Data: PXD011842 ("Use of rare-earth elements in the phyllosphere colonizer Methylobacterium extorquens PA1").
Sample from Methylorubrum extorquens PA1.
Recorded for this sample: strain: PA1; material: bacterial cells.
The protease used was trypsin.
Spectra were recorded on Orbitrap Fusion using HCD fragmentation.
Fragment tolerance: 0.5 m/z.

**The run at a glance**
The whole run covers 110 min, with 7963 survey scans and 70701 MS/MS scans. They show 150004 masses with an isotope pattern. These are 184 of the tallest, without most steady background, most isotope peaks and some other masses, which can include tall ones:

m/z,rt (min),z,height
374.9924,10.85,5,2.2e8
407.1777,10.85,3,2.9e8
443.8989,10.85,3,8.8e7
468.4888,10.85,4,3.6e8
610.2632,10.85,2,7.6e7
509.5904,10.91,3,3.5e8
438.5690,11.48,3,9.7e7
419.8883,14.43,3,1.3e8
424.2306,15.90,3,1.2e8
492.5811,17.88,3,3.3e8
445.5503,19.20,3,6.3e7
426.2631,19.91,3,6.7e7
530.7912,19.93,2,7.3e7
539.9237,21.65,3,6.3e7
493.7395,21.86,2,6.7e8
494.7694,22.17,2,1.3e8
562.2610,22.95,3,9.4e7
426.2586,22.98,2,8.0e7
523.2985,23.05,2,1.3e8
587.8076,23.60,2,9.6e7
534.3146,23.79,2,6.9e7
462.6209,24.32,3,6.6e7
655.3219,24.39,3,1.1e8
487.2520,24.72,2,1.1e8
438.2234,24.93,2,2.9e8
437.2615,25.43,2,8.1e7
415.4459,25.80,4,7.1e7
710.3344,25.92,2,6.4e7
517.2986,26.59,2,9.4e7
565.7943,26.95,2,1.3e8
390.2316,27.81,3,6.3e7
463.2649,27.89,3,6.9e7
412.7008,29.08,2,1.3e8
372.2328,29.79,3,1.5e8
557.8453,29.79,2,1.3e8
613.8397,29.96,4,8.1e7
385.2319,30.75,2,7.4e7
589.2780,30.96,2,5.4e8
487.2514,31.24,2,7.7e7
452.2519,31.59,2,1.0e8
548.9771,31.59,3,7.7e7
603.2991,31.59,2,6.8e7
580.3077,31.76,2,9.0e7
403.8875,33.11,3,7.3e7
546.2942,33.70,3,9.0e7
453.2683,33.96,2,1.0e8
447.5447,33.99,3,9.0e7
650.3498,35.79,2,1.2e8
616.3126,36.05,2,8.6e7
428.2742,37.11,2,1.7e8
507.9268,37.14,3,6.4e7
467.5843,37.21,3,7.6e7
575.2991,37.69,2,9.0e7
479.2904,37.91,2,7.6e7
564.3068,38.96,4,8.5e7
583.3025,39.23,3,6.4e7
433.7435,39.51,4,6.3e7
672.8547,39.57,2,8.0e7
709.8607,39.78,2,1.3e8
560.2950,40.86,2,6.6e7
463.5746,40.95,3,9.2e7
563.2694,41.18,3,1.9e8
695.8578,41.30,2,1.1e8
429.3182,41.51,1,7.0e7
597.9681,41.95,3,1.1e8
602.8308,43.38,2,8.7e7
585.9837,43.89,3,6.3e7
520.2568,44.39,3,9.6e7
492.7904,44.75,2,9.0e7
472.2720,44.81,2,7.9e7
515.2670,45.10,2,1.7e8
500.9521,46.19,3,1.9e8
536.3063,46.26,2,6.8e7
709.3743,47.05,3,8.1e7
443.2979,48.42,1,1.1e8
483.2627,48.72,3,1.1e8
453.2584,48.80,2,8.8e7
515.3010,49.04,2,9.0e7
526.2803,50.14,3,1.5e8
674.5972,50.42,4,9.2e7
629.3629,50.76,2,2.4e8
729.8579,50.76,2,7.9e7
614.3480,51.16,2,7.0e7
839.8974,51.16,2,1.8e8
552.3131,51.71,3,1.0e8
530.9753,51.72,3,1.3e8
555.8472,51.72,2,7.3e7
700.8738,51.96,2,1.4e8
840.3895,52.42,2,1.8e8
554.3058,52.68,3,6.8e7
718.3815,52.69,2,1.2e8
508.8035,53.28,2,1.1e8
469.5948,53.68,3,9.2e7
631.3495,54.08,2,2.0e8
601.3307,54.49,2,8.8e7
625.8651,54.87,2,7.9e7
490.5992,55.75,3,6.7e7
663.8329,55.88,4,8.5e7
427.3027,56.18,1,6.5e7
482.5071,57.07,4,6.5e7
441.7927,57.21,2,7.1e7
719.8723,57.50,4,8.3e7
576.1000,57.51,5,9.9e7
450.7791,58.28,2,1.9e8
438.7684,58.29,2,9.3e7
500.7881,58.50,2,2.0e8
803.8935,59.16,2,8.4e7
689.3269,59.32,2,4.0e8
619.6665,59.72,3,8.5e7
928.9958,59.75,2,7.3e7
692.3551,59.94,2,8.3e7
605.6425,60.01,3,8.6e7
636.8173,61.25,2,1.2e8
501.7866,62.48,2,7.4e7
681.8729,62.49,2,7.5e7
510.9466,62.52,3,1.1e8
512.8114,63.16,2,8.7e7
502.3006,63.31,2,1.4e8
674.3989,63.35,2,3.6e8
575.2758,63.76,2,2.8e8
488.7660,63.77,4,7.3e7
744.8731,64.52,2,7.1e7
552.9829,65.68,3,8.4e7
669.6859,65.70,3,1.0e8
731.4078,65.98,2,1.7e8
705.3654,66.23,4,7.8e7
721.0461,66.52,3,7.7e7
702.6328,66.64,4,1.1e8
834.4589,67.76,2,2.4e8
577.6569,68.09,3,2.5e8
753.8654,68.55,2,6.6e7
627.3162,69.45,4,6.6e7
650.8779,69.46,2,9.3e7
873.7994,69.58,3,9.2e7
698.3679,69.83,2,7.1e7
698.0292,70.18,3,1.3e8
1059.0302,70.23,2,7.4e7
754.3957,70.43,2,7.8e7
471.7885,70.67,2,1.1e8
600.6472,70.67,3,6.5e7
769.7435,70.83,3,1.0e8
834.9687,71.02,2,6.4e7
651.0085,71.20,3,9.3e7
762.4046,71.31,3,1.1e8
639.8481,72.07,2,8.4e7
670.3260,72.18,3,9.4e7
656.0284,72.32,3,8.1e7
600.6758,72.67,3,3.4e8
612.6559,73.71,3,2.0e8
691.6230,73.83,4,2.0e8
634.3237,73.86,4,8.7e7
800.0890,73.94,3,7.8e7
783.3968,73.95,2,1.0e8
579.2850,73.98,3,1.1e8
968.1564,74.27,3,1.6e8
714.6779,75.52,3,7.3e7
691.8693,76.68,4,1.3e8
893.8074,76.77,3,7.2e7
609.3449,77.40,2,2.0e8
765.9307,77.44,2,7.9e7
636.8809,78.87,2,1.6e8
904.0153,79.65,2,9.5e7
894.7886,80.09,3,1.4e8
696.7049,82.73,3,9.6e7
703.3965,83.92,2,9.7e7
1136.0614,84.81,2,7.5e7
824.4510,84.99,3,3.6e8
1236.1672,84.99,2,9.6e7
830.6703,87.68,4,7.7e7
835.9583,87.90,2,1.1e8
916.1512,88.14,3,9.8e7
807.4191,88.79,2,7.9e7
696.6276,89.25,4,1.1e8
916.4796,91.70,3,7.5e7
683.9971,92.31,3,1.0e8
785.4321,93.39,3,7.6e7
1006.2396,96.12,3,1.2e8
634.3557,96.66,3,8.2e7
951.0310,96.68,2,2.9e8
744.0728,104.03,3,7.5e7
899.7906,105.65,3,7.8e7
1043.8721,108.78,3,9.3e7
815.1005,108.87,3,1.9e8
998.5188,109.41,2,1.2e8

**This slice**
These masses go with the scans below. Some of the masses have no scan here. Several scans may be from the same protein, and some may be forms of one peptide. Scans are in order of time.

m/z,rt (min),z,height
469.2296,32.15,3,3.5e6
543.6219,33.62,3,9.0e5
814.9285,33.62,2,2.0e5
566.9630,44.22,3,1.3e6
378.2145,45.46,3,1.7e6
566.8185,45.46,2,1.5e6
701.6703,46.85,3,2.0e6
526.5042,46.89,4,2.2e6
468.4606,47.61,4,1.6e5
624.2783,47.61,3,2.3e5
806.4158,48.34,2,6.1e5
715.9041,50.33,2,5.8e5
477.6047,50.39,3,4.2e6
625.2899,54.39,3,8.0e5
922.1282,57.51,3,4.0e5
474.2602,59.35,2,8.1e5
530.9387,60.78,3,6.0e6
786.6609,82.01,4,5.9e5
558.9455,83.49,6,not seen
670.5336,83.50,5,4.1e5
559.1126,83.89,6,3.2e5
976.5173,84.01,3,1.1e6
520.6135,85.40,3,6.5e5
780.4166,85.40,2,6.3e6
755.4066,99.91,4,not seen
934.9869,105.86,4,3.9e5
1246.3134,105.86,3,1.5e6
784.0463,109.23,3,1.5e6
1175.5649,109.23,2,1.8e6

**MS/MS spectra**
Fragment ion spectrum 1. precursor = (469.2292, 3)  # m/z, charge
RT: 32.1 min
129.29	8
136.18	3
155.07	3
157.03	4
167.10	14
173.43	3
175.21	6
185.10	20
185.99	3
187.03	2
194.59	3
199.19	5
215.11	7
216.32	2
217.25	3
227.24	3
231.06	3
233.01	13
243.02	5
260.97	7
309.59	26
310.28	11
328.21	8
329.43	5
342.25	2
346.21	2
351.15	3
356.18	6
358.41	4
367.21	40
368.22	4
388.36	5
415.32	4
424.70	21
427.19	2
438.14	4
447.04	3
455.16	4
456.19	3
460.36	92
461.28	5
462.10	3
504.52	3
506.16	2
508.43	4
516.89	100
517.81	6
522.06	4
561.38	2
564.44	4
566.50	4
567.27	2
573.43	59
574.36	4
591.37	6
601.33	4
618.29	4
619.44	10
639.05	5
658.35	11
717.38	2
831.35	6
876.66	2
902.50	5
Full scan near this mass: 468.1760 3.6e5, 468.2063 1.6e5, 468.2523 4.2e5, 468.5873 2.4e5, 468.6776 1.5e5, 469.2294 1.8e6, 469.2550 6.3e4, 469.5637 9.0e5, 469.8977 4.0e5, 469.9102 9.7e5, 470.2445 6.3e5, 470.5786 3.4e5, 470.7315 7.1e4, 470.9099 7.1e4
Putative IDs:
1. EMILADDTEGRR | almost certain, 99%
Explained peaks:
  175.21 y1
  233.01 a2
  243.02 b2-H2O
  260.97 b2
  309.59 y5^2
  328.21 b6-H2O^2
  346.21 a3
  356.18 b3-H2O
  367.21 y6^2
  388.36 y3
  424.70 y7^2
  460.36 y8^2
  516.89 y9^2
  573.43 y10^2
  618.29 y5

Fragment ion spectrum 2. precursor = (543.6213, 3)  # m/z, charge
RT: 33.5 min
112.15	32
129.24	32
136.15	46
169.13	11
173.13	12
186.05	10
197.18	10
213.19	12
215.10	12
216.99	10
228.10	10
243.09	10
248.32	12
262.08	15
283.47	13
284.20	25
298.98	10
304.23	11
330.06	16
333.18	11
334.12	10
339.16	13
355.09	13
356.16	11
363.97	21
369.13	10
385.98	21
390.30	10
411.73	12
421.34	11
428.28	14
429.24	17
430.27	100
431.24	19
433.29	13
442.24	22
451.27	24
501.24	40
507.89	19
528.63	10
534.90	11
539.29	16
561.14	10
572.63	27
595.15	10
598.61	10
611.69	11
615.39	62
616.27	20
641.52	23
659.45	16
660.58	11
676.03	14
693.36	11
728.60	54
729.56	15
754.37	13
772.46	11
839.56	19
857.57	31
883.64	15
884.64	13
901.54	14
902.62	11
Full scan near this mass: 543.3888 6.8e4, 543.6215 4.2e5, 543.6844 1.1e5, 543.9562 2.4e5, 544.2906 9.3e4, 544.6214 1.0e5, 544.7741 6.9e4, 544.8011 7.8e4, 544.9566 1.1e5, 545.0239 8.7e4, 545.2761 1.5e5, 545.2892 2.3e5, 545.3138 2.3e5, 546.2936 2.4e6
Putative IDs:
1. QKVSESIEINAPADK | almost certain, 99%
Explained peaks:
  129.24 b2^2 or y1-H2O
  262.08 y2
  333.18 y3
  429.24 y8^2
  430.27 y4
  431.24 y4 13C
  451.27 b8^2
  501.24 y5
  507.89 b9^2
  615.39 y6
  616.27 y6 13C
  659.45 b6
  728.60 y7
  729.56 y7 13C
  772.46 b7
  857.57 y8
  901.54 b8

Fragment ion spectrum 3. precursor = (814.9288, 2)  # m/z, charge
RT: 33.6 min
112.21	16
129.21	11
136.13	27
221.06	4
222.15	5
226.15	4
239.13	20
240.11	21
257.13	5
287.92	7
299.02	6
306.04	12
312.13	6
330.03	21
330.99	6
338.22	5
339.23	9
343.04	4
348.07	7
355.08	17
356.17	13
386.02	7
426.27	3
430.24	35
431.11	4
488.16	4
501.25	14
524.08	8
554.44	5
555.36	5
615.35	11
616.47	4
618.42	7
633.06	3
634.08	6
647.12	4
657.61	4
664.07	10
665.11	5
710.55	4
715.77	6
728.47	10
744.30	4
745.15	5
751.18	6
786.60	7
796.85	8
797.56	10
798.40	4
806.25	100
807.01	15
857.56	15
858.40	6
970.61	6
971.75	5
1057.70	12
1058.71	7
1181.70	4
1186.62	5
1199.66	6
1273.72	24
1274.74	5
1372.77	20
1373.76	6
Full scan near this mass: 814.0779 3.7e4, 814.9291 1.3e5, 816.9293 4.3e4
The same neutral mass as scan 2, in a different charge state and at about the same time. Recurring here: scan 2's y4, y5, y6, y7 and y8.
Putative IDs:
1. QKVSESIEINAPADK | almost certain, 99%
Explained peaks:
  129.21 y1-H2O
  239.13 b2-H2O
  240.11 b2-NH3
  257.13 b2
  338.22 b3-H2O
  339.23 b3-NH3
  426.27 b4-NH3
  430.24 y4
  431.11 y4 13C
  501.25 y5
  554.44 b5-H2O
  555.36 b5-NH3
  615.35 y6
  616.47 y6 13C
  710.55 y7-H2O
  728.47 y7
  751.18 y14^2
  806.25 p-H2O^2
  857.56 y8
  858.40 y8 13C
  970.61 y9
  1057.70 y10
  1058.71 y10 13C
  1181.70 b11-H2O
  1186.62 y11
  1199.66 b11
  1273.72 y12
  1274.74 y12 13C
  1372.77 y13
  1373.76 y13 13C

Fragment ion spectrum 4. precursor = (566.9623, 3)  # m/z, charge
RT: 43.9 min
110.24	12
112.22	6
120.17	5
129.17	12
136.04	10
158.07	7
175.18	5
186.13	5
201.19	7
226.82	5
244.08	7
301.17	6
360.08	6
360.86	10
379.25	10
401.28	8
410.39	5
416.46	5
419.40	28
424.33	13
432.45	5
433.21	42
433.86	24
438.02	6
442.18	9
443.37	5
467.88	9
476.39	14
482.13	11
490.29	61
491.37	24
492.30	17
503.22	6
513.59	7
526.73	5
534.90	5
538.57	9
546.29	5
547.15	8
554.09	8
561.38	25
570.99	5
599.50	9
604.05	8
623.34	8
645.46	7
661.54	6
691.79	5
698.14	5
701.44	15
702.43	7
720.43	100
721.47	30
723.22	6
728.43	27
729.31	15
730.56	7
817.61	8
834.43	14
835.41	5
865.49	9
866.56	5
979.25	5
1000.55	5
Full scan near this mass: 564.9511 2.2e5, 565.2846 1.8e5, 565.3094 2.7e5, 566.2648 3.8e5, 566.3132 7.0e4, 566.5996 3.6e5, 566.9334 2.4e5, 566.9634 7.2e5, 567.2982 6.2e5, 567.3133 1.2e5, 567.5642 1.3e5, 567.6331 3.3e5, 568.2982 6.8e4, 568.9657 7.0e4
Putative IDs:
1. IRELSEHNPMLGFR | almost certain, 99%
Explained peaks:
  110.24 imm(H)
  120.17 imm(F)
  175.18 y1
  360.86 y6^2
  379.25 y3
  424.33 b7-H2O^2
  433.21 b7^2
  490.29 b8^2
  492.30 y4
  561.38 p-H2O^3
  599.50 b5
  623.34 y5
  720.43 y6
  721.47 y6 13C
  728.43 b6
  729.31 b6 13C
  834.43 y7
  835.41 y7 13C
  865.49 b7
  866.56 b7 13C

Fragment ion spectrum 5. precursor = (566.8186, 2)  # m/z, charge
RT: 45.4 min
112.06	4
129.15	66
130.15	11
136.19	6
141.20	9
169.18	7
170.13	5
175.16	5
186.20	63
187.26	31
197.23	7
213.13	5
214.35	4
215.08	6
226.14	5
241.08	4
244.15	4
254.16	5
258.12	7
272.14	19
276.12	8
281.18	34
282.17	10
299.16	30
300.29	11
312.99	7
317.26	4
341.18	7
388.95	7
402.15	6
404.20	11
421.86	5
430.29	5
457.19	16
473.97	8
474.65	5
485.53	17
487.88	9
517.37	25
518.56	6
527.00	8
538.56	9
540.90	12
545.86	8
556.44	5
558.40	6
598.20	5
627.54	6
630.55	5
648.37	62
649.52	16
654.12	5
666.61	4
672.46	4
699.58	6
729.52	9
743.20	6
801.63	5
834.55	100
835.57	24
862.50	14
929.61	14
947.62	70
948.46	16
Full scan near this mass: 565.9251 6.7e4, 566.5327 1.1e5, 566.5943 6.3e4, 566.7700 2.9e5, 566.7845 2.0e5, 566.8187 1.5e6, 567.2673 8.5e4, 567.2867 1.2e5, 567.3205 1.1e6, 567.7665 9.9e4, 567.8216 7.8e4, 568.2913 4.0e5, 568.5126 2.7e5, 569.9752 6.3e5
Putative IDs:
1. GKLWMLQTR | almost certain, 99%
Explained peaks:
  169.18 b2-NH3
  175.16 y1
  186.20 b2
  258.12 y2-H2O
  276.12 y2
  281.18 b3-H2O
  299.16 b3
  404.20 y3
  517.37 y4
  518.56 y4 13C
  538.56 y8^2
  648.37 y5
  649.52 y5 13C
  729.52 b6
  834.55 y6
  835.57 y6 13C
  929.61 y7-H2O
  947.62 y7
  948.46 y7 13C

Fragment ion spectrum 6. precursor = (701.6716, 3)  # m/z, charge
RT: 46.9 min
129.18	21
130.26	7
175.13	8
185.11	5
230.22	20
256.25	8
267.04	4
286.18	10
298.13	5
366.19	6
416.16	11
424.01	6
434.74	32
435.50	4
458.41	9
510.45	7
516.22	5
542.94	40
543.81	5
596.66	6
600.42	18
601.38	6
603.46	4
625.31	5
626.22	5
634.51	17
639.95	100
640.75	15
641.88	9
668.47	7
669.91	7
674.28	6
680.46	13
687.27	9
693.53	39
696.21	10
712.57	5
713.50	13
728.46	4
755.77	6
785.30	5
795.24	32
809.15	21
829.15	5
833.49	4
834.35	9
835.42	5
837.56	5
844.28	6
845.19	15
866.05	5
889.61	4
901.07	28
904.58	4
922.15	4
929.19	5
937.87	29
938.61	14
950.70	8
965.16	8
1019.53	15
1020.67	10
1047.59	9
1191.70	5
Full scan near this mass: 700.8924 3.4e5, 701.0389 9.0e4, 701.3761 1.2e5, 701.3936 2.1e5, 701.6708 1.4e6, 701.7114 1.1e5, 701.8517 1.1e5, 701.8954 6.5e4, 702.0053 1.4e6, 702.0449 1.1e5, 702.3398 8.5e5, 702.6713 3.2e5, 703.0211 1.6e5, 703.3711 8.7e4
Putative IDs:
1. TKWVYSFGDGKAEGEAAMR | almost certain, 99%
Explained peaks:
  175.13 y1
  230.22 b2
  416.16 b3
  510.45 y10^2
  542.94 b9^2
  600.42 b17^3
  634.51 y6
  669.91 y13^2
  713.50 y14^2
  795.24 y15^2
  834.35 y8
  835.42 y8 13C
  937.87 y17^2
  965.16 b18^2
  1019.53 y10
  1020.67 y10 13C
  1191.70 y12

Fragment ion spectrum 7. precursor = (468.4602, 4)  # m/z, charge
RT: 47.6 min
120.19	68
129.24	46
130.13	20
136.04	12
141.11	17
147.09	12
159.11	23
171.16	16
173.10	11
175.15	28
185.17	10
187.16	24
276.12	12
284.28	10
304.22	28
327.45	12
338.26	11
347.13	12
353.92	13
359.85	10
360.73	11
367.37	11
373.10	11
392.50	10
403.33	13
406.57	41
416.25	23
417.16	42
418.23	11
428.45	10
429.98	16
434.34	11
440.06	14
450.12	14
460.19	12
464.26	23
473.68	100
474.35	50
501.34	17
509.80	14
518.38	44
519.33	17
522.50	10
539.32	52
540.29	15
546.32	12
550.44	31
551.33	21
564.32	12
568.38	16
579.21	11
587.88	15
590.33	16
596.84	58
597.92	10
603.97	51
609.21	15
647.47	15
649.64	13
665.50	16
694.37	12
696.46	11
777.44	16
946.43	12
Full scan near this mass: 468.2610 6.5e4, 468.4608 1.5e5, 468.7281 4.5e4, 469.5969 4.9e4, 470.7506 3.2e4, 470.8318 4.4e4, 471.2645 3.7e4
Putative IDs:
1. HYRDMQDMEFTIER | almost certain, 99%
Explained peaks:
  120.19 imm(F)
  136.04 imm(Y)
  175.15 y1
  304.22 y2
  416.25 b6^2
  417.16 y3
  418.23 y3 13C
  464.26 p-H2O^4
  473.68 b7^2
  501.34 y4-NH3
  518.38 y4
  519.33 y4 13C
  539.32 b8^2
  603.97 b9^2
  665.50 y5
  946.43 b7

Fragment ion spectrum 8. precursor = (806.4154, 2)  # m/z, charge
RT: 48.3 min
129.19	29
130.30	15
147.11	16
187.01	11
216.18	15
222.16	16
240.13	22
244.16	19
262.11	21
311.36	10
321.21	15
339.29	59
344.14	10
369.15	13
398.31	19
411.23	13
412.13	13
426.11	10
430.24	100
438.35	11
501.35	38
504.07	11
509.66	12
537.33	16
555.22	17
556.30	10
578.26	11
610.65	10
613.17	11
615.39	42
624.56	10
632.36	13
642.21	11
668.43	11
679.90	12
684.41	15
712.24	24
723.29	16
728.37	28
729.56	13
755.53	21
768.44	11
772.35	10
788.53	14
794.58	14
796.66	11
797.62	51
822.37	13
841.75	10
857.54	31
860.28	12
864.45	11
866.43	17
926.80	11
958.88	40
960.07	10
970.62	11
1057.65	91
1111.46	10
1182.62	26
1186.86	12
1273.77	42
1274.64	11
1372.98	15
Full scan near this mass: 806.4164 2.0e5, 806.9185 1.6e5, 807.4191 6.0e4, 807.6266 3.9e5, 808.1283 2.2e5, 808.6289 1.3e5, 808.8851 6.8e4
Against scan 2, this peptide measures about 17.03 Da lighter. The peaks in common include that scan's y2, y4, y5, y6, y7 and y8. Moved by the same mass: that scan's b6 to 642.21, b7 to 755.53.
Putative IDs:
1. [Gln->pyro-Glu]-QKVSESIEINAPADK | almost certain, 99%
Explained peaks:
  129.19 y1-H2O
  147.11 y1
  222.16 b2-H2O
  240.13 b2
  244.16 y2-H2O
  262.11 y2
  311.36 a3
  321.21 b3-H2O
  339.29 b3
  398.31 a4
  426.11 b4
  430.24 y4
  501.35 y5
  537.33 b5-H2O
  555.22 b5
  615.39 y6
  642.21 b6
  728.37 y7
  729.56 y7 13C
  755.53 b7
  797.62 p-H2O^2
  857.54 y8
  866.43 b8-H2O
  970.62 y9
  1057.65 y10
  1111.46 b10
  1182.62 b11
  1186.86 y11
  1273.77 y12
  1274.64 y12 13C
  1372.98 y13

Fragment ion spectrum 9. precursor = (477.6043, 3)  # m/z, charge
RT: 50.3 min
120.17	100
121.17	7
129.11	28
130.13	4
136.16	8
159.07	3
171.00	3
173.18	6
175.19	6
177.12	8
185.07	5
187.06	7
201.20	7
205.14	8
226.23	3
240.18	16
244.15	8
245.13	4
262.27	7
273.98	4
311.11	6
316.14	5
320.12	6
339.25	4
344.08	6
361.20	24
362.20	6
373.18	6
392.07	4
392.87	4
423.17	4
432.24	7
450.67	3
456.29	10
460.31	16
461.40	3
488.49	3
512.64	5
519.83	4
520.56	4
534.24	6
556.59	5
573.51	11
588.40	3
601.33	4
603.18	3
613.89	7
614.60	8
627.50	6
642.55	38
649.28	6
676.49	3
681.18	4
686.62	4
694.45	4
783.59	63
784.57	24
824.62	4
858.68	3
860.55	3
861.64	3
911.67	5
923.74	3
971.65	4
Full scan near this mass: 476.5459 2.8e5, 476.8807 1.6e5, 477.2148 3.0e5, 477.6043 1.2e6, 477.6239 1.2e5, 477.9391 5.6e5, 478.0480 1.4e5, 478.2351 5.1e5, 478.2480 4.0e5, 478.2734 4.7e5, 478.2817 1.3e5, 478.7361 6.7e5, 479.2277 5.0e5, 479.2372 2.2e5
Putative IDs:
1. FGDAEKPLLVSVR | almost certain, 98%
Explained peaks:
  120.17 imm(F)
  175.19 y1
  177.12 a2
  205.14 b2
  320.12 b3
  361.20 y3
  362.20 y3 13C
  456.29 y8^2
  460.31 y4
  461.40 y4 13C
  573.51 y5
  613.89 y11^2
  642.55 y12^2
  686.62 y6
  783.59 y7
  784.57 y7 13C
  911.67 y8
  971.65 b9

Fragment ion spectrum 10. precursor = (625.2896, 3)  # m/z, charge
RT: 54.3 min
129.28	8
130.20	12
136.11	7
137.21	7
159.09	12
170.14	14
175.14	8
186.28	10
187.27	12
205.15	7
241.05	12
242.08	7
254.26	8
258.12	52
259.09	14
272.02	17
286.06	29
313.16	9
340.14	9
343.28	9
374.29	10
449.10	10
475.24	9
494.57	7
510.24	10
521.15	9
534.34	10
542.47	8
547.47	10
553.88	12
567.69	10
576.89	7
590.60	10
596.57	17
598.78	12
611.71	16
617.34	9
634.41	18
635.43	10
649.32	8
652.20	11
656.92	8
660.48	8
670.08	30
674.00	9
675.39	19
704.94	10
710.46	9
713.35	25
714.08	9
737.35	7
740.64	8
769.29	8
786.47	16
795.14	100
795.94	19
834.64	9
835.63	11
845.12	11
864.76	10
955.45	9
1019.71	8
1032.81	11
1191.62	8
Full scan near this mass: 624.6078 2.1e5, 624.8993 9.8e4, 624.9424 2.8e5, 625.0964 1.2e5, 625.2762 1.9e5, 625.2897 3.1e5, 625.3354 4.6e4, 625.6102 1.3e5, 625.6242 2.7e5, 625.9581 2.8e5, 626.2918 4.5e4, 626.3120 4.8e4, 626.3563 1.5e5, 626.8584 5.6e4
Compared with scan 6, the neutral mass is about 229.15 Da lighter. The peaks in common include scan 6's y1, y6, y10, y10^2, y12, y13^2, y14^2 and y15^2.
Putative IDs:
1. WVYSFGDGKAEGEAAMR | almost certain, 99%
Explained peaks:
  136.11 imm(Y)
  159.09 imm(W)
  175.14 y1
  258.12 a2
  286.06 b2
  449.10 b3
  510.24 y10^2
  521.15 b9^2
  547.47 b10-H2O^2
  567.69 y11^2
  596.57 y12^2
  617.34 y6-NH3
  634.41 y6
  649.32 b12^2
  670.08 y13^2
  713.35 y14^2
  714.08 b13^2
  795.14 y15^2
  1019.71 y10
  1191.62 y12

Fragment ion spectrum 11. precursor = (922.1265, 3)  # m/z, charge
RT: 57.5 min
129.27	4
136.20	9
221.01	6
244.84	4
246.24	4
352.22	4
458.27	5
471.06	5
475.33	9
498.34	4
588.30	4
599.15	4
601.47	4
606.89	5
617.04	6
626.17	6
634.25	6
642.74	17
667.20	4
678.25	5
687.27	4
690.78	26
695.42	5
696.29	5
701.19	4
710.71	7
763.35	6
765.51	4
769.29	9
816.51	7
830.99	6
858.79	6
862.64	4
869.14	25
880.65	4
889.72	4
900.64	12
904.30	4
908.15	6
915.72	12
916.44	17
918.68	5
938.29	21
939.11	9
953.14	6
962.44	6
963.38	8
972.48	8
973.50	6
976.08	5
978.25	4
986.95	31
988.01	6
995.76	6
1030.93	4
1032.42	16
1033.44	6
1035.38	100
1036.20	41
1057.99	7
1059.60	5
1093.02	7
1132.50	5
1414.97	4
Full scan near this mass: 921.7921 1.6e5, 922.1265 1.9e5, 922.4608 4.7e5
Putative IDs:
1. GYMNNDPPPELNDEASKKAVLGLYK at M+1 | less likely, 35%
2. GYMNNDPPPELN[Deamidated]DEASKKAVLGLYK | less likely, 30%
Explained peaks (top candidate):
  136.20 imm(Y)
  221.01 b2
  352.22 b3
  678.25 b6-NH3
  690.78 y19^3
  695.42 b6
  763.35 y7
  889.72 y16^2
  915.72 p-H2O^3
  938.29 y17^2
  986.95 y18^2
  1035.38 y19^2

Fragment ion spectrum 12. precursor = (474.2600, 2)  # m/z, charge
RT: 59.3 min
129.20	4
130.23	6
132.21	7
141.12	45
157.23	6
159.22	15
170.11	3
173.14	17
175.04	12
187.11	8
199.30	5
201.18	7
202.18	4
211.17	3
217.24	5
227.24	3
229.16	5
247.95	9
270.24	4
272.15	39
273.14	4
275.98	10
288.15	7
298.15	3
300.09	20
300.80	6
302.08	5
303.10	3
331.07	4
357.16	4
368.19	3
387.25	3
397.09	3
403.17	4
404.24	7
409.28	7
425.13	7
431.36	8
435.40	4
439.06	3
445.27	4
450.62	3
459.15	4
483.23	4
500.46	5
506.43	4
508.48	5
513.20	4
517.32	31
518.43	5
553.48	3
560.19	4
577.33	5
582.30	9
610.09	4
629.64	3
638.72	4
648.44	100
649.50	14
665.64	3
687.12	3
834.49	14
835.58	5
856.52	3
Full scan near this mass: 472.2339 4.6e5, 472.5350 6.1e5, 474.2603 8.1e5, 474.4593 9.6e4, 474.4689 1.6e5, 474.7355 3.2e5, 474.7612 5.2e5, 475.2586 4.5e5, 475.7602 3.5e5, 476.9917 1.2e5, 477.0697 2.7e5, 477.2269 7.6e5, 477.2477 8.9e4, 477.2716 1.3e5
Against scan 5, the neutral mass is about 185.12 Da lighter. The peaks in common include that scan's y1, y2, y3, y4, y5 and y6.
Putative IDs:
1. LWMLQTR | almost certain, 99%
Explained peaks:
  159.22 imm(W)
  175.04 y1
  272.15 a2
  275.98 y2
  300.09 b2
  387.25 y3-NH3
  403.17 a3
  404.24 y3
  431.36 b3
  517.32 y4
  518.43 y4 13C
  648.44 y5
  649.50 y5 13C
  834.49 y6
  835.58 y6 13C

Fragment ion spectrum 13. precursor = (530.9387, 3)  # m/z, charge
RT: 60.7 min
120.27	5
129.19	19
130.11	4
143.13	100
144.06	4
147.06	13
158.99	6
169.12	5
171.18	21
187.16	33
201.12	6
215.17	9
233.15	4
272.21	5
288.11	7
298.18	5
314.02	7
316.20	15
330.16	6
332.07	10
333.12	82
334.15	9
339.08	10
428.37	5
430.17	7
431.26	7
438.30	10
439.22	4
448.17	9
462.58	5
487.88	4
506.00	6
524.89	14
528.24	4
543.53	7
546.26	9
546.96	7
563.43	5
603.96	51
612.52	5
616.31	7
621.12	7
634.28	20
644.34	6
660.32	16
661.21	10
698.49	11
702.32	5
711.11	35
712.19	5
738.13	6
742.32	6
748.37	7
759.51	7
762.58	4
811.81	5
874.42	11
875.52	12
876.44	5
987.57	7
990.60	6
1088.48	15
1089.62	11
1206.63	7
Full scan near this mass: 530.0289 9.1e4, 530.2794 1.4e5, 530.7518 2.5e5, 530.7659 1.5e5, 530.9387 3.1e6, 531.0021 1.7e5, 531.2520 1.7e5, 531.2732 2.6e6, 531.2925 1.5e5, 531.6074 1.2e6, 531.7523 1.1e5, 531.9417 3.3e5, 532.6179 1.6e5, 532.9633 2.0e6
Putative IDs:
1. GLTLDTDLKADDWK | almost certain, 99%
Explained peaks:
  143.13 a2
  147.06 y1
  158.99 imm(W)
  171.18 b2
  272.21 b3
  316.20 y2-NH3
  333.12 y2
  430.17 y3-H2O
  438.30 y7^2
  448.17 y3
  524.89 p-H2O^3
  546.26 y9^2
  603.96 y10^2
  616.31 y5-H2O
  634.28 y5
  660.32 y11^2
  711.11 y12^2
  875.52 y7
  876.44 y7 13C
  990.60 y8
  1206.63 y10

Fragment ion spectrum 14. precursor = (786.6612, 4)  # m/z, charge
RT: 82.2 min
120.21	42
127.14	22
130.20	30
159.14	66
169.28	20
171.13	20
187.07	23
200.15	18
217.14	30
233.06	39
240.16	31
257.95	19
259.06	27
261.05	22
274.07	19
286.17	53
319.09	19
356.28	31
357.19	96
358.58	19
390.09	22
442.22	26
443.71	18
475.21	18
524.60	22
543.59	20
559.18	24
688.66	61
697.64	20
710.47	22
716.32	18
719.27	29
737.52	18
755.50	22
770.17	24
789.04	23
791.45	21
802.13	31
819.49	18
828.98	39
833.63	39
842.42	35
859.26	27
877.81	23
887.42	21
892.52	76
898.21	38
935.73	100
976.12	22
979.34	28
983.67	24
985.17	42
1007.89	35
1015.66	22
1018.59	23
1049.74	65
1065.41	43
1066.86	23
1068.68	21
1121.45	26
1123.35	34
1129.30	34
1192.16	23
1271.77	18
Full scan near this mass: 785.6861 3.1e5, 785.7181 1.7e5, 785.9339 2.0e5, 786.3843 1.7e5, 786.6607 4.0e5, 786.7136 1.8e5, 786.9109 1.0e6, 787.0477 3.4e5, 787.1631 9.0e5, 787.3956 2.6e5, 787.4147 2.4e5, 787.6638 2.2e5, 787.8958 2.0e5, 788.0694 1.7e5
Putative IDs:
1. VWAIVGNFQDGSWIPVVEKTEGKGGNEVK | almost certain, 99%
Explained peaks:
  120.21 imm(F)
  159.14 imm(W)
  286.17 b2
  357.19 b3
  524.60 y15^3
  710.47 y20^3
  737.52 y14^2
  802.13 y22^3
  842.42 y16^2
  859.26 y24^3
  887.42 b8
  892.52 y25^3
  935.73 y17^2
  979.34 y18^2
  1007.89 y19^2
  1015.66 b9 or y28^3
  1018.59 y10
  1065.41 y20^2
  1129.30 y21^2

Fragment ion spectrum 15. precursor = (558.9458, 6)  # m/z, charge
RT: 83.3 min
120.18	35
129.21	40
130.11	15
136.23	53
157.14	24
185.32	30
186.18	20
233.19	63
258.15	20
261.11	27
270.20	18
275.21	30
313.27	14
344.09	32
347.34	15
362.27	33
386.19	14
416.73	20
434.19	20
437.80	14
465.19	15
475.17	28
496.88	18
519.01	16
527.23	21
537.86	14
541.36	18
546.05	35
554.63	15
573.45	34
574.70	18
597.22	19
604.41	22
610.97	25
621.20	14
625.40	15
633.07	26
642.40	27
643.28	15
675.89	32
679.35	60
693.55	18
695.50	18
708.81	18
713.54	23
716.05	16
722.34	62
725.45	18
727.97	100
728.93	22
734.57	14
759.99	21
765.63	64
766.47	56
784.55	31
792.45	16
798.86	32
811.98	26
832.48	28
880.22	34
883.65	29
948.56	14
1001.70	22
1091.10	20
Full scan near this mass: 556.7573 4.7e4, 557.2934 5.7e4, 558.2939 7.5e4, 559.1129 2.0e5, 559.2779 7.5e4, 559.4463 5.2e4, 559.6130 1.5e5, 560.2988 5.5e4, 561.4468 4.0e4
Putative IDs:
1. FITMYSNVVLGVEHHAFEEALEHYKEQK | almost certain, 99%
Explained peaks:
  120.18 imm(F)
  129.21 y1-H2O
  136.23 imm(Y)
  233.19 a2
  258.15 y2-NH3
  261.11 b2
  275.21 y2
  362.27 b3
  386.19 y3-H2O
  416.73 y6^2
  537.86 y8^2
  573.45 y9^2
  675.89 y16^3
  695.50 y5
  725.45 b6-H2O
  727.97 y18^3
  765.63 y19^3
  798.86 y20^3
  832.48 y6
  880.22 y14^2
  948.56 y15^2
  1091.10 y18^2

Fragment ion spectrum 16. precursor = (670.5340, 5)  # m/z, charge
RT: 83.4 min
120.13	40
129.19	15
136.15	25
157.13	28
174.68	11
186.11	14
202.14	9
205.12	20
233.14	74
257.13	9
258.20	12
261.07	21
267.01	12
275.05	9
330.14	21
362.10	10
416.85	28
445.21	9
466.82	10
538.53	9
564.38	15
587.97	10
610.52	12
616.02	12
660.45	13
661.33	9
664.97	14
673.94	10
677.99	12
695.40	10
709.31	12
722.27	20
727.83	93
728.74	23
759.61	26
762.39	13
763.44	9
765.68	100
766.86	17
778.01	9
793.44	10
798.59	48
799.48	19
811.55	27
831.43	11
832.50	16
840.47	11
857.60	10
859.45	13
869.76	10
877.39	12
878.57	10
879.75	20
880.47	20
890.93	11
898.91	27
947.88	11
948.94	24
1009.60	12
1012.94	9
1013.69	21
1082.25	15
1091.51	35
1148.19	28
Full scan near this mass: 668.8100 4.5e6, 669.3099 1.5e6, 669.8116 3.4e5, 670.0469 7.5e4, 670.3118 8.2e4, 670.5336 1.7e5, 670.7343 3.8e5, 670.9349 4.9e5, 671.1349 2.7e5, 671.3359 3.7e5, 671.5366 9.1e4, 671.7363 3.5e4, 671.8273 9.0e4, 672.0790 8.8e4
Same neutral mass as scan 15, in a different charge state and at about the same time. Recurring here: scan 15's y5, y6, y6^2, y15^2, y18^2, y18^3, y19^3 and y20^3.
Putative IDs:
1. FITMYSNVVLGVEHHAFEEALEHYKEQK | almost certain, 99%
Explained peaks:
  120.13 imm(F)
  136.15 imm(Y)
  233.14 a2
  257.13 y2-H2O
  261.07 b2
  275.05 y2
  362.10 b3
  416.85 y6^2
  695.40 y5
  727.83 y18^3
  765.68 y19^3
  798.59 y20^3
  811.55 y13^2
  832.50 y6
  869.76 y22^3
  948.94 y15^2
  1012.94 y16^2
  1091.51 y18^2

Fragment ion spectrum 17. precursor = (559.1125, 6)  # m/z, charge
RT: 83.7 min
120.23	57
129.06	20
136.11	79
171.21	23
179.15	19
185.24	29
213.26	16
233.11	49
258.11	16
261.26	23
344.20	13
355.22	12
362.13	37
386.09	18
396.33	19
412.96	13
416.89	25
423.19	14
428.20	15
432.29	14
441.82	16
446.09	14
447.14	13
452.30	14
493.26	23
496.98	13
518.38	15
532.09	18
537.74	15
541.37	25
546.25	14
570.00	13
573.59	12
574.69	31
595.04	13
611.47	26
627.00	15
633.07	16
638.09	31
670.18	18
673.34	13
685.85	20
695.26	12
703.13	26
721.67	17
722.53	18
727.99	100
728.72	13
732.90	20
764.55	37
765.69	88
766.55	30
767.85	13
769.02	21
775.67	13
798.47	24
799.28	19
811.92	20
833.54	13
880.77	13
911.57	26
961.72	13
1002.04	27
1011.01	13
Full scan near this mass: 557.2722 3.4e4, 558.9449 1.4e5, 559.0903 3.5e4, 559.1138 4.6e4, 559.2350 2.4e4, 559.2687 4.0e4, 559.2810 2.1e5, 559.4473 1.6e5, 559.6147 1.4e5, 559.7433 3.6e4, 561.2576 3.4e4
Putative IDs:
1. FITMYSNVVLGVEHHAFEEALEHYKEQK at M+1 | highly likely, 90%
Explained peaks:
  120.23 imm(F)
  136.11 imm(Y)
  233.11 a2
  261.26 b2
  344.20 b3-H2O
  362.13 b3
  416.89 y6^2
  493.26 b4
  638.09 y10^2
  695.26 y5
  727.99 y18^3
  765.69 y19^3

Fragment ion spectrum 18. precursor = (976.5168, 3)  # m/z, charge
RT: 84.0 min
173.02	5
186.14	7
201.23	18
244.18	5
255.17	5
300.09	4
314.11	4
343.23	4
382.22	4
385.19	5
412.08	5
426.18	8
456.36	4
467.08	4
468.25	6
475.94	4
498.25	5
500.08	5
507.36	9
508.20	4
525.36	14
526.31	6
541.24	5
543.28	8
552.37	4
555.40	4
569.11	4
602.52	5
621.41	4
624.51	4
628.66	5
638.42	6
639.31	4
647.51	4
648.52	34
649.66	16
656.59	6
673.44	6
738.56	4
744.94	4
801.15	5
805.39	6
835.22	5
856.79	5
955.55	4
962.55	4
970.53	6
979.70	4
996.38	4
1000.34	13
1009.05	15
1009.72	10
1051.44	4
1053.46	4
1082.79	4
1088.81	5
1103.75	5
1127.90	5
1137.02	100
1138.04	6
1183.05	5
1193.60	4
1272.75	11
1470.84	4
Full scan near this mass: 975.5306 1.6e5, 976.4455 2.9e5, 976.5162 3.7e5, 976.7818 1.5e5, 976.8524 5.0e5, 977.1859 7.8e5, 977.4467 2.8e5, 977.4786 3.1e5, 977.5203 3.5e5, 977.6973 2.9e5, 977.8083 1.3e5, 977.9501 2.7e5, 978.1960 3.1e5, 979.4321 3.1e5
Putative IDs:
1. TVIATGLPASPGAAVGEIVFNSEEAEAAKK | highly likely, 90%
Explained peaks:
  201.23 b2
  525.36 b6-H2O
  526.31 b6-H2O 13C
  543.28 b6
  638.42 b7-H2O
  656.59 b7
  962.55 y9
  1000.34 y20-H2O^2
  1009.05 y20^2
  1137.02 y23^2

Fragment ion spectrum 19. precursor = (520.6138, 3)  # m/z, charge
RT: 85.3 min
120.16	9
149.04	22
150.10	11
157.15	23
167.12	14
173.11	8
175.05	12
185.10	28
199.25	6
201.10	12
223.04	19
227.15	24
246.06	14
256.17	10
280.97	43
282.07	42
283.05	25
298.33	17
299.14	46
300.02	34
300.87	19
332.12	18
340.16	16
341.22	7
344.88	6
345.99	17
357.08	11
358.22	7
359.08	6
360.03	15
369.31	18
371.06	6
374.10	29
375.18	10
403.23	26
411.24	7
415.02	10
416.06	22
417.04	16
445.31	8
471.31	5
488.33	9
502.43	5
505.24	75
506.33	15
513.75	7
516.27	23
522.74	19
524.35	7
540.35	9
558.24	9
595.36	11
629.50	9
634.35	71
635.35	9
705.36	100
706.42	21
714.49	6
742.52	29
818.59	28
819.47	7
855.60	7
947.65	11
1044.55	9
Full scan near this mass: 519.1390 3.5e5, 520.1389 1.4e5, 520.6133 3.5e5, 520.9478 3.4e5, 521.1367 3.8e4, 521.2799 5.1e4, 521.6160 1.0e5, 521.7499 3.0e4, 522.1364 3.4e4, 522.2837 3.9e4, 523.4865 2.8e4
Putative IDs:
1. LAIAFPEIAEMQAR | almost certain, 99%
Explained peaks:
  120.16 imm(F)
  157.15 a2 or y1-H2O
  167.12 b2-H2O
  175.05 y1
  185.10 b2
  246.06 y2
  298.33 b3
  369.31 b4
  374.10 y3
  375.18 y3 13C
  488.33 y4-NH3 or a5
  505.24 y4
  506.33 y4 13C
  513.75 y9-H2O^2
  516.27 b5
  522.74 y9^2
  595.36 b6-H2O
  634.35 y5
  635.35 y5 13C
  705.36 y6
  706.42 y6 13C
  742.52 b7
  818.59 y7
  819.47 y7 13C
  855.60 b8
  947.65 y8
  1044.55 y9

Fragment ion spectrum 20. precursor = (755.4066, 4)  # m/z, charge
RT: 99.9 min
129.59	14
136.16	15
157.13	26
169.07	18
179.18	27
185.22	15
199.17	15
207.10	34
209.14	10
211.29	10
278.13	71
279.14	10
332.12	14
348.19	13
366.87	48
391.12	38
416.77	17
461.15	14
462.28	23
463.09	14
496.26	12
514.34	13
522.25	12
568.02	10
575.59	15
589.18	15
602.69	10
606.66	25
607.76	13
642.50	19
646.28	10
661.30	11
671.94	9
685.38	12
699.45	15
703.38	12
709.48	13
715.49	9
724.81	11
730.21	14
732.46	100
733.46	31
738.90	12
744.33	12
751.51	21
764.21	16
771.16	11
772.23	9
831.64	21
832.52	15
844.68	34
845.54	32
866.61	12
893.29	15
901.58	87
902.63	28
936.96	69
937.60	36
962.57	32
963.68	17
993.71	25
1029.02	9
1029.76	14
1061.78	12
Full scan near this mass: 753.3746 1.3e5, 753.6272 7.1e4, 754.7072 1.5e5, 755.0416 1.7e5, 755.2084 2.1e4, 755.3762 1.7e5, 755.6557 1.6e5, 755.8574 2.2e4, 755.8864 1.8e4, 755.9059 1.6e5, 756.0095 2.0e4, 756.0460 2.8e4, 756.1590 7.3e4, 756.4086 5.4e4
Putative IDs:
1. AIFEAAVQAAKDTGAPVTSEVMVPLVFTR | highly likely, 90%
Explained peaks:
  157.13 a2 or y1-H2O
  185.22 b2
  332.12 b3
  366.87 y6^2
  461.15 b4
  514.34 b5-H2O
  522.25 y4
  715.49 y6-NH3
  732.46 y6
  733.46 y6 13C
  831.64 y7
  901.58 b9
  962.57 y8
  963.68 y8 13C
  1029.02 b21^2
  1061.78 y9

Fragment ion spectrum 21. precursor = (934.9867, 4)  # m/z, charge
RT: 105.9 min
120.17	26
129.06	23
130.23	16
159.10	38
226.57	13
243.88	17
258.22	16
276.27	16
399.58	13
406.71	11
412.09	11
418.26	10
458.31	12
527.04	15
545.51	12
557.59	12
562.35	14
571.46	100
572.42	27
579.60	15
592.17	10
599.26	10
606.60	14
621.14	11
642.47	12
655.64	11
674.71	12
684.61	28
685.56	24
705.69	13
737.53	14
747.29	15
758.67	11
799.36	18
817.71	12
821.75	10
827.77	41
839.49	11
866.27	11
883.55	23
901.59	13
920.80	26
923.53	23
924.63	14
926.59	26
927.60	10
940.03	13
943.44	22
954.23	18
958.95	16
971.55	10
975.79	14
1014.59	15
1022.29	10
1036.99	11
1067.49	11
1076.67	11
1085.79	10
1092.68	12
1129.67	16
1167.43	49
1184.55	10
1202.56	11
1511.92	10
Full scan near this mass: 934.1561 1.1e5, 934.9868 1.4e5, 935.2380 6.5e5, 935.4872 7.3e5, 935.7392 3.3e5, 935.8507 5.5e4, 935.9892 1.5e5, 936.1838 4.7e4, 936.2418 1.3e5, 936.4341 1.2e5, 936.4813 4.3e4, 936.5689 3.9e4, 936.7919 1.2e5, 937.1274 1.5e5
Putative IDs:
1. [Gln->pyro-Glu]-QKVSESIEINAPADKVWAIVGNFQDGSWIPVVEK | highly likely, 90%
Explained peaks:
  120.17 imm(F)
  159.10 imm(W)
  258.22 y2-H2O
  276.27 y2
  571.46 y5
  572.42 y5 13C
  592.17 b11^2
  642.47 b6
  684.61 y6
  737.53 b7-H2O
  827.77 b23^3
  940.03 b17^2
  975.79 b18^2
  1014.59 y9
  1129.67 y10
  1167.43 b22^2

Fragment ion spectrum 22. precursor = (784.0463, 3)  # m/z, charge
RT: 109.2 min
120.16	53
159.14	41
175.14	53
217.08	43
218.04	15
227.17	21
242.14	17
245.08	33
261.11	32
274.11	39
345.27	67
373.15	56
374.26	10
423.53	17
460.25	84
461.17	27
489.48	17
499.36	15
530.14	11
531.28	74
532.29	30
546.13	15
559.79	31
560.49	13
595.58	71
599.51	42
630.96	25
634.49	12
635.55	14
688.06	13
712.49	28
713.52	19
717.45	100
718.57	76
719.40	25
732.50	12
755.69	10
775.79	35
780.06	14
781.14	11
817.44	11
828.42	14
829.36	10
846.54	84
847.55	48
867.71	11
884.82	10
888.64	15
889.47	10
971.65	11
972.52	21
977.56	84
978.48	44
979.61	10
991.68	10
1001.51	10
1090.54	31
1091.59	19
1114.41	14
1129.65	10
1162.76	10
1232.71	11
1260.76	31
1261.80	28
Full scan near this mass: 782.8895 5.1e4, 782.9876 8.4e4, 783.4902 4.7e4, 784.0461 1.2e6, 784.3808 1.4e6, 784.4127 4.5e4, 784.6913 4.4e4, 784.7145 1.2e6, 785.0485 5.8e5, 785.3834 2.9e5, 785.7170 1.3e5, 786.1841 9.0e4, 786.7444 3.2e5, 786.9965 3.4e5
Putative IDs:
1. MLQPELSGDFAALMEWADAVR | almost certain, 99%
Explained peaks:
  120.16 imm(F)
  159.14 imm(W)
  175.14 y1
  217.08 a2
  227.17 b2-H2O
  245.08 b2
  274.11 y2
  345.27 y3
  373.15 b3
  374.26 b3 13C
  460.25 y4
  461.17 y4 13C
  489.48 y8^2
  531.28 y5
  532.29 y5 13C
  546.13 y9^2
  559.79 b10^2
  595.58 b11^2
  599.51 b5
  630.96 b12^2
  712.49 b6
  717.45 y6
  817.44 b15^2
  828.42 y7-H2O or a8
  846.54 y7
  847.55 y7 13C
  971.65 b9
  977.56 y8
  978.48 y8 13C
  1090.54 y9
  1091.59 y9 13C
  1232.71 y11
  1260.76 b12
  1261.80 b12 13C

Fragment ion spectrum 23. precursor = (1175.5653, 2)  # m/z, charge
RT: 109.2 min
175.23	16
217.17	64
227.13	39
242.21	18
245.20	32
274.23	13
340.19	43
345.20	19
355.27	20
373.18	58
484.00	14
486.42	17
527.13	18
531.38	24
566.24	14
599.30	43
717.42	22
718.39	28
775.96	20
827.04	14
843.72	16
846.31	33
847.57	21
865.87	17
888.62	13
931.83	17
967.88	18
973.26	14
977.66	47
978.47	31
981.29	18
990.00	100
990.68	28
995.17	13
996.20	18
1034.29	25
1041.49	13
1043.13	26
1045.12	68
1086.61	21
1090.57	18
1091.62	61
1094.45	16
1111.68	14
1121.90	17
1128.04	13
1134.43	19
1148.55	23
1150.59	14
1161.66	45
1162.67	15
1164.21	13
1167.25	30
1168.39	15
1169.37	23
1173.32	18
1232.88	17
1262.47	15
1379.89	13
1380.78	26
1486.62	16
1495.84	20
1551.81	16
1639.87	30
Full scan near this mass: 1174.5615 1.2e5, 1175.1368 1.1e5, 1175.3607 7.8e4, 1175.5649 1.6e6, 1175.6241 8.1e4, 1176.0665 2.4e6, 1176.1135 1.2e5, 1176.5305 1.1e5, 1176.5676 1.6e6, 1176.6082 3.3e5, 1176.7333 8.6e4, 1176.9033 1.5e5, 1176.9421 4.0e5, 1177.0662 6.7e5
Same neutral mass as scan 22, in a different charge state and at about the same time. Shared peaks include scan 22's b5, y1, y2, y5, y6, y7, y8 and y9.
Putative IDs:
1. MLQPELSGDFAALMEWADAVR | almost certain, 99%
Explained peaks:
  175.23 y1
  217.17 a2
  227.13 b2-H2O
  245.20 b2
  274.23 y2
  345.20 a3 or y3
  355.27 b3-H2O
  373.18 b3
  531.38 y5
  599.30 b5
  717.42 y6
  846.31 y7
  977.66 y8
  978.47 y8 13C
  1090.57 y9
  1161.66 y10
  1162.67 y10 13C
  1551.81 y14

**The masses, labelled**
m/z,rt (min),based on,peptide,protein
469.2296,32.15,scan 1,EMILADDTEGRR,ppdK
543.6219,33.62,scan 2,QKVSESIEINAPADK,MxaD family protein (A0A2N9ATS0)
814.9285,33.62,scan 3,QKVSESIEINAPADK,MxaD family protein (A0A2N9ATS0)
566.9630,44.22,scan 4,IRELSEHNPMLGFR,ppdK
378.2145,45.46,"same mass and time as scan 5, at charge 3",GKLWMLQTR,ppdK
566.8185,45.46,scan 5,GKLWMLQTR,ppdK
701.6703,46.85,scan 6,TKWVYSFGDGKAEGEAAMR,ppdK
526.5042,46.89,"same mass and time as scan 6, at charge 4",TKWVYSFGDGKAEGEAAMR,ppdK
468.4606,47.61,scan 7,HYRDMQDMEFTIER,ppdK
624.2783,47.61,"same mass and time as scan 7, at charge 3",HYRDMQDMEFTIER,ppdK
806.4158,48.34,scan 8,[Gln->pyro-Glu]-QKVSESIEINAPADK,MxaD family protein (A0A2N9ATS0)
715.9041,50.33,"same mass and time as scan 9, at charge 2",FGDAEKPLLVSVR,ppdK
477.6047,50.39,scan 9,FGDAEKPLLVSVR,ppdK
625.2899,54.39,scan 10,WVYSFGDGKAEGEAAMR,ppdK
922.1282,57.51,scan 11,GYMNNDPPPELNDEASKKAVLGLYK at M+1 (only a guess),"MxaD family protein (A0A2N9ATS0), if the peptide is right"
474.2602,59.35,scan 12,LWMLQTR,ppdK
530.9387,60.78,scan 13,GLTLDTDLKADDWK,ppdK
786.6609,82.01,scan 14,VWAIVGNFQDGSWIPVVEKTEGKGGNEVK,MxaD family protein (A0A2N9ATS0)
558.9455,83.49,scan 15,FITMYSNVVLGVEHHAFEEALEHYKEQK,ppdK
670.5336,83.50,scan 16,FITMYSNVVLGVEHHAFEEALEHYKEQK,ppdK
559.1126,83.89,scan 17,FITMYSNVVLGVEHHAFEEALEHYKEQK at M+1,ppdK
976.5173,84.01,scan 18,TVIATGLPASPGAAVGEIVFNSEEAEAAKK,ppdK
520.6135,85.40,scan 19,LAIAFPEIAEMQAR,ppdK
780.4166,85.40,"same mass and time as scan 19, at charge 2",LAIAFPEIAEMQAR,ppdK
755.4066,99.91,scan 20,AIFEAAVQAAKDTGAPVTSEVMVPLVFTR,ppdK
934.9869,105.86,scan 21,[Gln->pyro-Glu]-QKVSESIEINAPADKVWAIVGNFQDGSWIPVVEK,MxaD family protein (A0A2N9ATS0)
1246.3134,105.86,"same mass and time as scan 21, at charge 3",[Gln->pyro-Glu]-QKVSESIEINAPADKVWAIVGNFQDGSWIPVVEK,MxaD family protein (A0A2N9ATS0)
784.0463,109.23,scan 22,MLQPELSGDFAALMEWADAVR,ppdK
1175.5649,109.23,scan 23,MLQPELSGDFAALMEWADAVR,ppdK

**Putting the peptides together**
- Scans 1, 4, 5, 6, 7, 9, 10, 12, 13, 15, 16, 17, 18, 19, 20, 22 and 23: 14 peptides of Pyruvate, phosphate dikinase (ppdK, A0A1P8QT29, Methylorubrum extorquens). These scans cover residues 2-20, 84-96, 140-181, 330-352, 403-432, 525-545, 590-601, 665-678 and 682-724 of its 888 residues.
- Scans 2, 3, 8, 14 and 21: 3 peptides of MxaD family protein (TK0001_4135, A0A2N9ATS0, Methylorubrum extorquens). These scans cover residues 38-81 of its 187 residues. Scan 11 may belong here too.